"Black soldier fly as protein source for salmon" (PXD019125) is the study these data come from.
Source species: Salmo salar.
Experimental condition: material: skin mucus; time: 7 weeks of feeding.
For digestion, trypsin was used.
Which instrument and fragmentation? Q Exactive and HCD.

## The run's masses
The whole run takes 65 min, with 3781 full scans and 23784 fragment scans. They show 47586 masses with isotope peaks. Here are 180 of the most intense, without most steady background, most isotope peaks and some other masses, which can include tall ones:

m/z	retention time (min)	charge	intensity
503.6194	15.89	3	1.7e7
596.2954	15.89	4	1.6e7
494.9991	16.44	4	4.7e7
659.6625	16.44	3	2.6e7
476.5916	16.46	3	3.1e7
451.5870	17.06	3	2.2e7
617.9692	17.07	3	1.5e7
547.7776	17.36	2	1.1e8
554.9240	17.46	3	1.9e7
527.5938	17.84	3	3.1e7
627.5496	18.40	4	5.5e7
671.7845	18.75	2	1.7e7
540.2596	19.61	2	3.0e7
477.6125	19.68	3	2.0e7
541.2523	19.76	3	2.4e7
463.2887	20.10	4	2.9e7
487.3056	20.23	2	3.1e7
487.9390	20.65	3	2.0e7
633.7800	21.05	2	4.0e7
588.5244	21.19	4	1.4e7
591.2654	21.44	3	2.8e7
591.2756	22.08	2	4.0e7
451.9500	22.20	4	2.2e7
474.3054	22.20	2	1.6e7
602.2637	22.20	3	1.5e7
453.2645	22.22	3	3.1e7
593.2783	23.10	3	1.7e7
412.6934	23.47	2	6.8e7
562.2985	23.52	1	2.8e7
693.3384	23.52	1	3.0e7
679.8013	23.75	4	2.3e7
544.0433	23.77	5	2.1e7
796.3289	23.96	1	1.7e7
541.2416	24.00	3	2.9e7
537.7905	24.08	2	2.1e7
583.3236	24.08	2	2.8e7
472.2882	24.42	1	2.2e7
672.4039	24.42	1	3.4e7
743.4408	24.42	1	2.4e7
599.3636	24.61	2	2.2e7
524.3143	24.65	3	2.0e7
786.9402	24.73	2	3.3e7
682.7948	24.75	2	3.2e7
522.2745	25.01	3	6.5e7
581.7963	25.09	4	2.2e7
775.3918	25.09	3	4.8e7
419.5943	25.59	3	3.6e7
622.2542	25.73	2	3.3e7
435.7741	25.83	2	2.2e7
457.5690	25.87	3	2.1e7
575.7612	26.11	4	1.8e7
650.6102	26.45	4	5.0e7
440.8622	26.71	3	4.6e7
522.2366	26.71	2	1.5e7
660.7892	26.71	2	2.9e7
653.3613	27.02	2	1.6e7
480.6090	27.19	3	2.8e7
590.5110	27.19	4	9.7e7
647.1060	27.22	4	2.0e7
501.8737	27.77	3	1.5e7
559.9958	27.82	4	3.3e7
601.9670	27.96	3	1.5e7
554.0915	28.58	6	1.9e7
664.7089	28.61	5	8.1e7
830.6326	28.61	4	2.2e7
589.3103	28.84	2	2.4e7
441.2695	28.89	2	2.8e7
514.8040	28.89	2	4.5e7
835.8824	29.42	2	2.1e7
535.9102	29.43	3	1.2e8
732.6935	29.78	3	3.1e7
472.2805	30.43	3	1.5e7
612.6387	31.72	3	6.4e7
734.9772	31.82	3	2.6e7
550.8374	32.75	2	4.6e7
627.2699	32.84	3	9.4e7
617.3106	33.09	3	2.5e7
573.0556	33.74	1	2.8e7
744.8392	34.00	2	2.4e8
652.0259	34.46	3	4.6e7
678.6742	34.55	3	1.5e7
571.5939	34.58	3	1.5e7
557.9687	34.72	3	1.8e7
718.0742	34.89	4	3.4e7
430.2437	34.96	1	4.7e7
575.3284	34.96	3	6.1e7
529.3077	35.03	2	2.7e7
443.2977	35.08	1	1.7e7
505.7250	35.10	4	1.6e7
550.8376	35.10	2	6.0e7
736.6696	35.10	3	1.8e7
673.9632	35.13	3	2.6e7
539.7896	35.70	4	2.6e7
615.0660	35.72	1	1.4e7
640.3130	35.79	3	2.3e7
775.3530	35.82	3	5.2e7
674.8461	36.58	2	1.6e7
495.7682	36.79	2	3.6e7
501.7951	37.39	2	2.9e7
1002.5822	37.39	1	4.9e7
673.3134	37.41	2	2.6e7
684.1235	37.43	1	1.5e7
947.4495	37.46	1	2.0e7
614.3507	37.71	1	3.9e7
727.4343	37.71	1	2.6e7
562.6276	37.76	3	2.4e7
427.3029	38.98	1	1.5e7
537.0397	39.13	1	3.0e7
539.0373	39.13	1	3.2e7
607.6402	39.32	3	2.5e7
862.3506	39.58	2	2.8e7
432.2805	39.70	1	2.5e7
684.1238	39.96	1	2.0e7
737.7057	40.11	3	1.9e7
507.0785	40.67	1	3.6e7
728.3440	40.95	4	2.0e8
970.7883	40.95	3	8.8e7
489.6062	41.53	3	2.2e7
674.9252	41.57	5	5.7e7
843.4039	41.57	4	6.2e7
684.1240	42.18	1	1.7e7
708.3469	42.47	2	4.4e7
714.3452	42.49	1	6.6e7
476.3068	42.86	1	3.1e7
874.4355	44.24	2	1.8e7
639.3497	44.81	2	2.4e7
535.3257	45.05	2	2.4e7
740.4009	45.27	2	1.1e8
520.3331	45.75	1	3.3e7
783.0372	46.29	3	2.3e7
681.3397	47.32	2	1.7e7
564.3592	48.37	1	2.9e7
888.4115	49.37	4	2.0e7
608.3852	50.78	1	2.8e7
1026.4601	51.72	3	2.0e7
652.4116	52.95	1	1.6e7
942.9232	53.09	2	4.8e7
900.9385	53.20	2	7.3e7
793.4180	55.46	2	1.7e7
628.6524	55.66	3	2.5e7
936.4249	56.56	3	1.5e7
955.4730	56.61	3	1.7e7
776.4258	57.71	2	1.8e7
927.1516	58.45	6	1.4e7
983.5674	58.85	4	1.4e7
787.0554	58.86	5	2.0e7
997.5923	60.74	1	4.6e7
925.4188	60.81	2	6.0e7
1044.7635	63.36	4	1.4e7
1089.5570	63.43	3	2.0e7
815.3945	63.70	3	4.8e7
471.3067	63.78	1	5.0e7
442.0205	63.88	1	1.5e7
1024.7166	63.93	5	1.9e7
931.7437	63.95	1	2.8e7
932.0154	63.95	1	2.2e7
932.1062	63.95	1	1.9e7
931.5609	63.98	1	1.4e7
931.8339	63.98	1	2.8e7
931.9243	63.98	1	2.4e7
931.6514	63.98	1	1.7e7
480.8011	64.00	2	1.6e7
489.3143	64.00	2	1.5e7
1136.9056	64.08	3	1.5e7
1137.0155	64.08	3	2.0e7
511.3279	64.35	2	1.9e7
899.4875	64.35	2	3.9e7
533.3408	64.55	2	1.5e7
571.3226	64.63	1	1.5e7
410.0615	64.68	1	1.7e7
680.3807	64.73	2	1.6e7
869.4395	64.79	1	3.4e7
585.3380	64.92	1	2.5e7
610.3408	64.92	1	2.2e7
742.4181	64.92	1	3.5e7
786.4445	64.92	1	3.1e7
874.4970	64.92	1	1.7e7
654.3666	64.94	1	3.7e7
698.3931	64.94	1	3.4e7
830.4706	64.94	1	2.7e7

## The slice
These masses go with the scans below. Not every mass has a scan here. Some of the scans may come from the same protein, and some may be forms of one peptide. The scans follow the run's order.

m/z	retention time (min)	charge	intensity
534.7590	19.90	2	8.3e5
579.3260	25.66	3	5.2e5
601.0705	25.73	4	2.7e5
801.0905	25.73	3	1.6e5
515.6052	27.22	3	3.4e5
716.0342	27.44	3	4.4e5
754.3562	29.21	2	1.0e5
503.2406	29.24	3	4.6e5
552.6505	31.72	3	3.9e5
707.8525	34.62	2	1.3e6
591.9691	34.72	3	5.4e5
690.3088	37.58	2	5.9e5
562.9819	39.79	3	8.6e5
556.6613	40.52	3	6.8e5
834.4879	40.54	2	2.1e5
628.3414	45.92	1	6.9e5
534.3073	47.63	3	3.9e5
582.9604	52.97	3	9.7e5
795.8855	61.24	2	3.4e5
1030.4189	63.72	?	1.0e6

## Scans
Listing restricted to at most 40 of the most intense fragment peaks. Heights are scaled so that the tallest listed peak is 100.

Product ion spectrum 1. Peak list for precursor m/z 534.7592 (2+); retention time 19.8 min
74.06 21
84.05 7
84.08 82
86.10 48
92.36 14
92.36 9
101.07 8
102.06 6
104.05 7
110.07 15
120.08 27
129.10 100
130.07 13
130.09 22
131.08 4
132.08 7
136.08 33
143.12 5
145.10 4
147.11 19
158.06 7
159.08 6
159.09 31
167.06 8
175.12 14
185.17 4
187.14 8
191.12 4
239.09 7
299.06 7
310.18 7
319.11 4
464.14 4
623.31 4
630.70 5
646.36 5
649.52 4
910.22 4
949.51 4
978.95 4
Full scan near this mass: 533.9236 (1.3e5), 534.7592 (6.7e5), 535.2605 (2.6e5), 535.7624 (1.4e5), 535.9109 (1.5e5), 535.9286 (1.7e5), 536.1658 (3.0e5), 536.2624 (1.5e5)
Explained peaks: none
What it could be: not identified

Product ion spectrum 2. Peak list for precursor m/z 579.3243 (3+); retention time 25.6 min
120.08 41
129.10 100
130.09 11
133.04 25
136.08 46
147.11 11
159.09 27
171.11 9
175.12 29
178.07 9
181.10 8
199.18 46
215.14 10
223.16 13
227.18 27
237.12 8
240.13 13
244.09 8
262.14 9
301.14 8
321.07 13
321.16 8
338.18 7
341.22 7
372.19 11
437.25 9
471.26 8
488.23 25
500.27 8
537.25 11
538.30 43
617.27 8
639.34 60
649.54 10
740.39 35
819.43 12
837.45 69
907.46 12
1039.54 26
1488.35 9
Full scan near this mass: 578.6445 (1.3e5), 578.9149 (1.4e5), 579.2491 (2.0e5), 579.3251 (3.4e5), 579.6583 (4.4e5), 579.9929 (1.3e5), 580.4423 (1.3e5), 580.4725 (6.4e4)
Explained peaks: y1 at 175.12 | y2 at 338.18 | y3 at 437.25 | y4 at 538.30 | y5 at 639.34 | y6 at 740.39 | y7 at 837.45 | y9 at 1039.54 | b2 at 227.18 | b3 at 341.22 | y2-NH3 at 321.16 | y7-H2O at 819.43 | a2 at 199.18 | internal-NE at 244.09 | internal-NEK at 372.19 | internal-NEKV at 471.26 | internal-PTTTV at 500.27 | immonium Y at 136.08
What it could be:
* ILNEKVTTPTTTVYR: 99%
From: threonine--tRNA ligase (LOC106595073, A0ABM3EB48)

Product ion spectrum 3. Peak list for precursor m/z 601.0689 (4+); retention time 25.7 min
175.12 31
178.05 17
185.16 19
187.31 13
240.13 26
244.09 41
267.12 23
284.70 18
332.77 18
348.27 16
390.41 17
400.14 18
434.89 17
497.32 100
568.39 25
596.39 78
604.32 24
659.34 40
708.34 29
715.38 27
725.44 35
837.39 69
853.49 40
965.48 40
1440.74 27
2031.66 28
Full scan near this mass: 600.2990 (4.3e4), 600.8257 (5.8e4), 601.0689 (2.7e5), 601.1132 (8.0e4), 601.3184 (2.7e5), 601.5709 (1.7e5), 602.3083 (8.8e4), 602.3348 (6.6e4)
Explained peaks: y1 at 175.12 | y5 at 708.34 | y6 at 837.39 | y7 at 965.48 | b4 at 497.32 | b5 at 596.39 | b7 at 853.49 | a5 at 568.39 | internal-DQ at 244.09
What it could be:
* VRQLVEQVDQIQKEQNYQR: 90%
From: Transmembrane emp24 domain-containing protein 9 (LOC106604203, A0A1S3RP65)

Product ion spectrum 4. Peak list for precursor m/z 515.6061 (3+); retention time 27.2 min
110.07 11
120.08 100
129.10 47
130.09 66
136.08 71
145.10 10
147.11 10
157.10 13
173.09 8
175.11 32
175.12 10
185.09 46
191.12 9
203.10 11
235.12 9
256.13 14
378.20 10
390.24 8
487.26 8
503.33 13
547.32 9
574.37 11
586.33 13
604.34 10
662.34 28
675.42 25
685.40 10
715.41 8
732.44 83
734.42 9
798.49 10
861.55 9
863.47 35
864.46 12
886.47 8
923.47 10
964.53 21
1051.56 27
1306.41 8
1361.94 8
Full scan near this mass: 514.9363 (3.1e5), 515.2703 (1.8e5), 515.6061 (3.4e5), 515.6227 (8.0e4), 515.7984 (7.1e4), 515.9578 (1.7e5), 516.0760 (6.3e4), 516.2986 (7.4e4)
Explained peaks: y1 at 147.11 | y3 at 390.24 | y4 at 503.33 | y5 at 574.37 | y6 at 675.42 | y7 at 732.44 | y8 at 863.47 | y9 at 964.53 | y10 at 1051.56 | b2 at 203.10 | y1-H2O at 129.10 | y1-NH3 at 130.09 | y7-NH3 at 715.41 | y13-NH3²⁺ at 662.34 | b2-H2O at 185.09 | b3-H2O at 256.13 | a2 at 175.11 | internal-TA-CO at 145.10 | internal-TA at 173.09 | immonium F at 120.08
What it could be:
* TTAAFSTMGTALSRK selected as M+2: 99%
From: Tumor protein D54 isoform X1 (LOC106572880, A0A1S3MII4)

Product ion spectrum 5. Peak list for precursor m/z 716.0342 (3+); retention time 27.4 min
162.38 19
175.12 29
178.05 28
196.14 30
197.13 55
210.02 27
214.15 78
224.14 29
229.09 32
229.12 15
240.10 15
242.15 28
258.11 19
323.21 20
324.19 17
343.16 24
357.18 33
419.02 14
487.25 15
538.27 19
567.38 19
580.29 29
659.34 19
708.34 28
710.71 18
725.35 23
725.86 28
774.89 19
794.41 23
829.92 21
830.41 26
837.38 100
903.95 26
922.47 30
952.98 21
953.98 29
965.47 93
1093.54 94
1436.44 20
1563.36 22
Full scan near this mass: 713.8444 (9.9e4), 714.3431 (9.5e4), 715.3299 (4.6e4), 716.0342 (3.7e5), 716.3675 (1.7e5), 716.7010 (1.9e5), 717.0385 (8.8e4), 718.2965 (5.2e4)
Against scan 3, this peptide measures about 255.17 Da lighter. The peaks in common include scan 3's y1, y5, y6 and y7. Shifted by that mass: that scan's b4 to 242.15 (b2 here).
Explained peaks: y1 at 175.12 | y4 at 580.29 | y5 at 708.34 | y6 at 837.38 | y7 at 965.47 | y8 at 1093.54 | y11²⁺ at 725.35 | y12²⁺ at 774.89 | y15²⁺ at 952.98 | b2 at 242.15 | b15²⁺ at 922.47 | y8-H2O²⁺ at 538.27 | y10-NH3²⁺ at 659.34 | y13-H2O²⁺ at 829.92 | y13-NH3²⁺ at 830.41 | b2-H2O at 224.14 | b3-H2O at 323.21 | b3-NH3 at 324.19 | b7-H2O at 794.41 | a2 at 214.15 | internal-VE at 229.12 | internal-EQ-H2O at 240.10 | internal-EQ at 258.11 | internal-QVD at 343.16 | internal-VEQ at 357.18 | y11²⁺ iso1 at 725.86
What it could be:
* QLVEQVDQIQKEQNYQR: 99%
From: Transmembrane emp24 domain-containing protein 9 (LOC106604203, A0A1S3RP65)

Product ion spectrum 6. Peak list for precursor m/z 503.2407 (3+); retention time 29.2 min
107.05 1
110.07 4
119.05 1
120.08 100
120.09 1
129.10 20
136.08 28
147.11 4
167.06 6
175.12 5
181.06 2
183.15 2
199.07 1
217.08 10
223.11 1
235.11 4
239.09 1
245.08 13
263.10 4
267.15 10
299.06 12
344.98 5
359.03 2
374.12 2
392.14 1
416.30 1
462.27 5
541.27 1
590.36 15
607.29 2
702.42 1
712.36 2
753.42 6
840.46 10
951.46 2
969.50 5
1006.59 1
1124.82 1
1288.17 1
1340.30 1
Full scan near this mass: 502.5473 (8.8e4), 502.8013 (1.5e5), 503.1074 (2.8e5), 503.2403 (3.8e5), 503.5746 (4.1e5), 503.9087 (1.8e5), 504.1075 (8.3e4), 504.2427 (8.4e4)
Explained peaks: y1 at 147.11 | y3 at 416.30 | y5 at 590.36 | y6 at 753.42 | y7 at 840.46 | y8 at 969.50 | y10²⁺ at 607.29 | y1-H2O at 129.10 | a2 at 267.15 | internal-ES-H2O at 199.07 | internal-ES at 217.08 | internal-FD-CO at 235.11 | internal-DE at 245.08 | internal-FD at 263.10 | internal-DEE at 374.12 | internal-FDE at 392.14 | immonium F at 120.08 | immonium Y at 136.08
What it could be:
* FFDEESYSSLRK: 99%
From: Translocon-associated protein subunit delta (SSRD, B5XBL0)

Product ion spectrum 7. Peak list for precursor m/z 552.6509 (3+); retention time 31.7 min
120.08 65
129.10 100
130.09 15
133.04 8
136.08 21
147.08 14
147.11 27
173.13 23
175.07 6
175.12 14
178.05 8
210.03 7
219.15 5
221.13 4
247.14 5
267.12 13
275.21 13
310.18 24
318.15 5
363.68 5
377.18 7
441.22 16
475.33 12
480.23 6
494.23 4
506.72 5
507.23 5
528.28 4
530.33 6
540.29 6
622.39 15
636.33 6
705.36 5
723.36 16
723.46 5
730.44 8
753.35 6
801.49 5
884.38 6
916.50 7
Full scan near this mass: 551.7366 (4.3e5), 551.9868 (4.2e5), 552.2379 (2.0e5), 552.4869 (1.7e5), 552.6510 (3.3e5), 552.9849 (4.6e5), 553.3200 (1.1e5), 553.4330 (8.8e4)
Explained peaks: y1 at 147.11 | y2 at 275.21 | y4 at 475.33 | y5 at 622.39 | b2 at 175.07 | b6 at 636.33 | b7 at 723.36 | y1-H2O at 129.10 | y1-NH3 at 130.09 | b7-H2O at 705.36 | a2 at 147.08 | immonium F at 120.08
What it could be:
* SSSFKVSPLTFSIKK: 95%
From: Caveolae-associated protein 2 (LOC106593800, A0ABM3D5E6)

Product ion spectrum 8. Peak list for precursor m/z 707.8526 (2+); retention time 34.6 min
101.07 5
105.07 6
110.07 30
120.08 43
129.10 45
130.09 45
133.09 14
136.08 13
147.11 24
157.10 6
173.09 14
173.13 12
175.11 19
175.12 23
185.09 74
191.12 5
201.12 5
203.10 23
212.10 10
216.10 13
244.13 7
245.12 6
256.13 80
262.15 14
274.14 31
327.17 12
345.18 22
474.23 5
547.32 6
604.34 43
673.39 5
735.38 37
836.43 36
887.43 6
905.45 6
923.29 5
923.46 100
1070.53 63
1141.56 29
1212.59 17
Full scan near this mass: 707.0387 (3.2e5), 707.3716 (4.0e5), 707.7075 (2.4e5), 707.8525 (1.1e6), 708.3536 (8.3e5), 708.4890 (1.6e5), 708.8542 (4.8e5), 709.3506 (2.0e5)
Explained peaks: y1 at 175.12 | y2 at 262.15 | y5 at 547.32 | y6 at 604.34 | y7 at 735.38 | y8 at 836.43 | y9 at 923.46 | y10 at 1070.53 | y11 at 1141.56 | b2 at 203.10 | b3 at 274.14 | b4 at 345.18 | y2-NH3 at 245.12 | y9-H2O at 905.45 | b2-H2O at 185.09 | b3-H2O at 256.13 | b4-H2O at 327.17 | b5-H2O at 474.23 | a2 at 175.11 | internal-TA at 173.09 | internal-LS-CO at 173.13 | internal-LS at 201.12 | internal-TAA at 244.13 | immonium F at 120.08
What it could be:
* TTAAFSTMGTALSR: 99%
From: Tumor protein D54 isoform X1 (LOC106572880, A0A1S3MII4)

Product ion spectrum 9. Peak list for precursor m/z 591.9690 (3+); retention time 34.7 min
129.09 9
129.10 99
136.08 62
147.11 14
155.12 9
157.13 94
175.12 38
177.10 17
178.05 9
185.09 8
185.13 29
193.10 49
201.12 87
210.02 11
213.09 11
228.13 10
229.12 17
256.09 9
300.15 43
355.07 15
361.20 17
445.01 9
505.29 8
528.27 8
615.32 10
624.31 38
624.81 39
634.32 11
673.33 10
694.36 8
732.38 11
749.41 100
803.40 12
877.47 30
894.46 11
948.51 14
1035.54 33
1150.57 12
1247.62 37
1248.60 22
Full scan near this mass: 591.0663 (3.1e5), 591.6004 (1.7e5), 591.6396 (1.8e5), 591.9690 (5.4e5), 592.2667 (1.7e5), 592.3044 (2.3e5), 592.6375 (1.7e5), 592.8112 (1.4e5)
Explained peaks: y1 at 175.12 | y2 at 361.20 | y5 at 749.41 | y6 at 877.47 | y7 at 948.51 | y8 at 1035.54 | y9 at 1150.57 | y10 at 1247.62 | y10²⁺ at 624.31 | b2 at 185.13 | b3 at 300.15 | y5-NH3 at 732.38 | a2 at 157.13 | internal-PD-CO at 185.09 | internal-ID-CO at 201.12 | internal-PD at 213.09 | internal-IN at 228.13 | internal-ID at 229.12 | immonium Y at 136.08 | y10²⁺ iso1 at 624.81
What it could be:
* AIDINPDSAQPYKWR: 99%
From: Hsc70-interacting protein (F10A1, B5X4G1)

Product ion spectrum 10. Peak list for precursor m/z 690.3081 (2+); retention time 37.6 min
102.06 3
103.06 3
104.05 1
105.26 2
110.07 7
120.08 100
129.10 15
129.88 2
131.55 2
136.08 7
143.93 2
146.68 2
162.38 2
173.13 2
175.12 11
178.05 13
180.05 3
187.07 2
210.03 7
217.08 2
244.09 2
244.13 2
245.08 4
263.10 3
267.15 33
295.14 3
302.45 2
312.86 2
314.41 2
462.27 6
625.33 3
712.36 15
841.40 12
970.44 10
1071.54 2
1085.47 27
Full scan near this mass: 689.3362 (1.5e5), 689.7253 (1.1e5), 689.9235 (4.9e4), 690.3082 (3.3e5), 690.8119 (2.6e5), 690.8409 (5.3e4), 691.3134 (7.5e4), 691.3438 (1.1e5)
Compared with scan 6, the neutral mass is about 128.10 Da lighter. Moved by the same mass: scan 6's y5 to 462.27 (y4 here), y6 to 625.33 (y5 here), y7 to 712.36 (y6 here), y8 to 841.40 (y7 here).
Explained peaks: y1 at 175.12 | y4 at 462.27 | y5 at 625.33 | y6 at 712.36 | y7 at 841.40 | y8 at 970.44 | y9 at 1085.47 | b2 at 295.14 | a2 at 267.15 | internal-ES at 217.08 | internal-DE at 245.08 | internal-FD at 263.10 | immonium E at 102.06 | immonium F at 120.08 | immonium Y at 136.08
What it could be:
* FFDEESYSSLR: 99%
From: Translocon-associated protein subunit delta (SSRD, B5XBL0)

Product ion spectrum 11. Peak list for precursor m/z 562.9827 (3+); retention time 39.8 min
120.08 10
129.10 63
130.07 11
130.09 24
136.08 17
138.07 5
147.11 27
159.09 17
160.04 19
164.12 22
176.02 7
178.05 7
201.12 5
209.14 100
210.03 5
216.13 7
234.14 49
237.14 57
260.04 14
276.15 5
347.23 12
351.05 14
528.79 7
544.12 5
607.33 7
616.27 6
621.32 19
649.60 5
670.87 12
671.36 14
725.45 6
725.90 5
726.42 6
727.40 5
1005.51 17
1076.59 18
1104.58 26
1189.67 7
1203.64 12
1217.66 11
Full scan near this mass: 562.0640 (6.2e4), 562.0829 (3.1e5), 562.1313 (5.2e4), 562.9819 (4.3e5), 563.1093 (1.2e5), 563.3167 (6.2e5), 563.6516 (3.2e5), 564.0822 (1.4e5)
Explained peaks: y1 at 147.11 | y2 at 234.14 | y3 at 347.23 | y12²⁺ at 725.90 | b2 at 237.14 | b5 at 616.27 | b10²⁺ at 621.32 | b11²⁺ at 670.87 | b12²⁺ at 727.40 | y1-H2O at 129.10 | y1-NH3 at 130.09 | y2-H2O at 216.13 | a2 at 209.14 | internal-VT at 201.12 | immonium Y at 136.08 | immonium W at 159.09 | b11²⁺ iso1 at 671.36
What it could be:
* HVTYDLGRLWVISK: 90%
From: Fish-egg lectin isoform X1 (fel, A0ABM3F1X3)

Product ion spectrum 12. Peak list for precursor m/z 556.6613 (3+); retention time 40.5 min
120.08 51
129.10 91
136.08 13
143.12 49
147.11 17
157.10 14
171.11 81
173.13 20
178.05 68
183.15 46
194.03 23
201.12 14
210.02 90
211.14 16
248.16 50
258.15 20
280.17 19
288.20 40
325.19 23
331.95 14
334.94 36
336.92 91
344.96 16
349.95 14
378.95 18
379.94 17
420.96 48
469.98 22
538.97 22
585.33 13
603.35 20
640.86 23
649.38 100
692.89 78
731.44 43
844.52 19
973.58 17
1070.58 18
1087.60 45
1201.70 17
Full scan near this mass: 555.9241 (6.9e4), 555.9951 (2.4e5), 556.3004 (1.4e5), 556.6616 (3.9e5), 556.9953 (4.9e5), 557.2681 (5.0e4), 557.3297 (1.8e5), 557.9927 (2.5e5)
Explained peaks: y1 at 147.11 | y2 at 248.16 | y5 at 603.35 | y6 at 731.44 | y7 at 844.52 | y8 at 973.58 | y9 at 1087.60 | y11²⁺ at 649.38 | y12²⁺ at 692.89 | b2 at 171.11 | y1-H2O at 129.10 | y5-H2O at 585.33 | y9-NH3 at 1070.58 | y11-NH3²⁺ at 640.86 | a2 at 143.12 | internal-GLS at 258.15 | internal-PLN at 325.19
What it could be:
* LGLSPLNELKQNLTK: 99%
From: Tumor protein D54 isoform X1 (LOC106572880, A0A1S3MII4)

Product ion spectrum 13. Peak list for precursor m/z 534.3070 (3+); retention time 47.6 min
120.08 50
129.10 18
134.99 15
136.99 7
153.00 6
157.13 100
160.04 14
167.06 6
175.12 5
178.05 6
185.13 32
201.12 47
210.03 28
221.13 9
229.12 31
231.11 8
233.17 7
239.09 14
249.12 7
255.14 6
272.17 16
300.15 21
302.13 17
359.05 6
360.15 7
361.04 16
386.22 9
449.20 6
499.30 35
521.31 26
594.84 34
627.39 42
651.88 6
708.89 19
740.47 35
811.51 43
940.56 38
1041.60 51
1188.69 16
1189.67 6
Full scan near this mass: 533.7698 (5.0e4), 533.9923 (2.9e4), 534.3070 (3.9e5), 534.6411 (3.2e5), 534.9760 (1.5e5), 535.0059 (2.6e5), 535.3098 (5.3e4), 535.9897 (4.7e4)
Explained peaks: y1 at 175.12 | y2 at 272.17 | y3 at 386.22 | y4 at 499.30 | y5 at 627.39 | y6 at 740.47 | y7 at 811.51 | y8 at 940.56 | y9 at 1041.60 | y9²⁺ at 521.31 | y10 at 1188.69 | y10²⁺ at 594.84 | y12²⁺ at 708.89 | b2 at 185.13 | b3 at 300.15 | y2-NH3 at 255.14 | a2 at 157.13 | internal-LD-CO at 201.12 | internal-FT-CO at 221.13 | internal-LD at 229.12 | internal-FT-H2O at 231.11 | internal-FT at 249.12 | internal-TEA at 302.13 | internal-FTEA at 449.20 | immonium F at 120.08
What it could be:
* ALDLFTEAIKLNPR: 99%
From: Hsc70-interacting protein (F10A1, B5X4G1)

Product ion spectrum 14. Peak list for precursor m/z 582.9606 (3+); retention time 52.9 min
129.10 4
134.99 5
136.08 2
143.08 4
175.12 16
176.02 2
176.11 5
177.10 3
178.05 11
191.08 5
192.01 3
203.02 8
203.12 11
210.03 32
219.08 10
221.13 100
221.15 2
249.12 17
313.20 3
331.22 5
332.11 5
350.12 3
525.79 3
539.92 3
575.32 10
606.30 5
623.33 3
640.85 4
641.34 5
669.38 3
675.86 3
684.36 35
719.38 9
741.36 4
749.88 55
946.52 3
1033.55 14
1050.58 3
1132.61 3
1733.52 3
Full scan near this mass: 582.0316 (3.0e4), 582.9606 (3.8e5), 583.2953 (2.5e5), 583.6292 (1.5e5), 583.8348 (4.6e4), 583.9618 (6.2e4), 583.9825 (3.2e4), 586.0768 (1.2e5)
Explained peaks: y1 at 175.12 | y2 at 331.22 | y4 at 623.33 | y8 at 1050.58 | y8²⁺ at 525.79 | y9²⁺ at 575.32 | y10²⁺ at 640.85 | y11²⁺ at 684.36 | y12²⁺ at 749.88 | b2 at 249.12 | y4-NH3 at 606.30 | y5-NH3 at 719.38 | y7-NH3 at 946.52 | y8-NH3 at 1033.55 | y9-NH3 at 1132.61 | y12-NH3²⁺ at 741.36 | a2 at 221.13 | internal-MS-CO at 191.08 | internal-MS at 219.08 | internal-MSM-H2O at 332.11 | internal-MSM at 350.12 | immonium Y at 136.08 | y10²⁺ iso1 at 641.34
What it could be:
* TFMSMVSNLLYERR: 99%
From: Proteasome subunit beta (LOC106587952, A0A1S3PWP4)

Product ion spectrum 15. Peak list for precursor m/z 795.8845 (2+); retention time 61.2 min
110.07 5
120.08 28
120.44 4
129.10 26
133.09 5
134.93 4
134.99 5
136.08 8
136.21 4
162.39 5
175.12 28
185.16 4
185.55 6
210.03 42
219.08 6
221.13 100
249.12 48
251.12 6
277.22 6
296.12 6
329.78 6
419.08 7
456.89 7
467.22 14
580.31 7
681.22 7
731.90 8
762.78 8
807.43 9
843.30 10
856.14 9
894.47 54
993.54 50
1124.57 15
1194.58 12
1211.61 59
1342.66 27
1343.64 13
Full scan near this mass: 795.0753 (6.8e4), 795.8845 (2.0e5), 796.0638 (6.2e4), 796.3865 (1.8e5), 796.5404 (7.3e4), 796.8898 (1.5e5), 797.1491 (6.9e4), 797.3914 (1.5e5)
Relative to scan 14, the neutral mass is about 156.11 Da lighter. Recurring here: that scan's b2 and y1. Moved by the same mass: that scan's y4 to 467.22 (y3 here), y8 to 894.47 (y7 here).
Explained peaks: y1 at 175.12 | y3 at 467.22 | y4 at 580.31 | y6 at 807.43 | y7 at 894.47 | y8 at 993.54 | y10 at 1211.61 | y11 at 1342.66 | b2 at 249.12 | y10-NH3 at 1194.58 | a2 at 221.13 | internal-MS at 219.08 | immonium F at 120.08 | immonium Y at 136.08
What it could be:
* TFMSMVSNLLYER: 99%
From: Proteasome subunit beta (LOC106587952, A0A1S3PWP4)

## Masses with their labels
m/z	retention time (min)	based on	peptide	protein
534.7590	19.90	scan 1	unlabelled	-
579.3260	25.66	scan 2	ILNEKVTTPTTTVYR	threonine--tRNA ligase (A0ABM3EB48)
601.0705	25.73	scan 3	VRQLVEQVDQIQKEQNYQR	Transmembrane emp24 domain-containing protein 9 (A0A1S3RP65)
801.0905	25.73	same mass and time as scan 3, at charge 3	VRQLVEQVDQIQKEQNYQR	Transmembrane emp24 domain-containing protein 9 (A0A1S3RP65)
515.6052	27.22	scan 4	TTAAFSTMGTALSRK selected as M+2	Tumor protein D54 isoform X1 (A0A1S3MII4)
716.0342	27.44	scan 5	QLVEQVDQIQKEQNYQR	Transmembrane emp24 domain-containing protein 9 (A0A1S3RP65)
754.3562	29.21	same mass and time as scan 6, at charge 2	FFDEESYSSLRK	SSRD
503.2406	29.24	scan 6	FFDEESYSSLRK	SSRD
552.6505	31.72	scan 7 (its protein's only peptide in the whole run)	SSSFKVSPLTFSIKK	Caveolae-associated protein 2 (A0ABM3D5E6) (rests on one peptide)
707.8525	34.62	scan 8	TTAAFSTMGTALSR	Tumor protein D54 isoform X1 (A0A1S3MII4)
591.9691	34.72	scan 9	AIDINPDSAQPYKWR	F10A1
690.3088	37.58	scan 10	FFDEESYSSLR	SSRD
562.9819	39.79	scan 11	HVTYDLGRLWVISK	fel
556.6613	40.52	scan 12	LGLSPLNELKQNLTK	Tumor protein D54 isoform X1 (A0A1S3MII4)
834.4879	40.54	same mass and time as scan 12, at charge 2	LGLSPLNELKQNLTK	Tumor protein D54 isoform X1 (A0A1S3MII4)
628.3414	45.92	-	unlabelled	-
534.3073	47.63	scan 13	ALDLFTEAIKLNPR	F10A1
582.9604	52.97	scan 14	TFMSMVSNLLYERR	Proteasome subunit beta (A0A1S3PWP4)
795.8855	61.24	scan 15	TFMSMVSNLLYER	Proteasome subunit beta (A0A1S3PWP4)
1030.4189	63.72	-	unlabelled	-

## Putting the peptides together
- Scans 3 and 5: 2 peptides of Transmembrane emp24 domain-containing protein 9 (LOC106604203, A0A1S3RP65). These scans cover residues 156-174 of its 223 residues.
- Scans 4, 8 and 12: 3 peptides of Tumor protein D54 isoform X1 (LOC106572880, A0A1S3MII4). These scans cover residues 98-112 and 173-187 of its 261 residues.
- Scans 6 and 10: 2 peptides of Translocon-associated protein subunit delta (SSRD, B5XBL0). These scans cover residues 100-111 of its 167 residues.
- Scans 9 and 13: 2 peptides of Hsc70-interacting protein (F10A1, B5X4G1). These scans cover residues 134-147 and 175-189 of its 395 residues.
- Scans 14 and 15: 2 peptides of Proteasome subunit beta (LOC106587952, A0A1S3PWP4). These scans cover residues 86-99 of its 205 residues.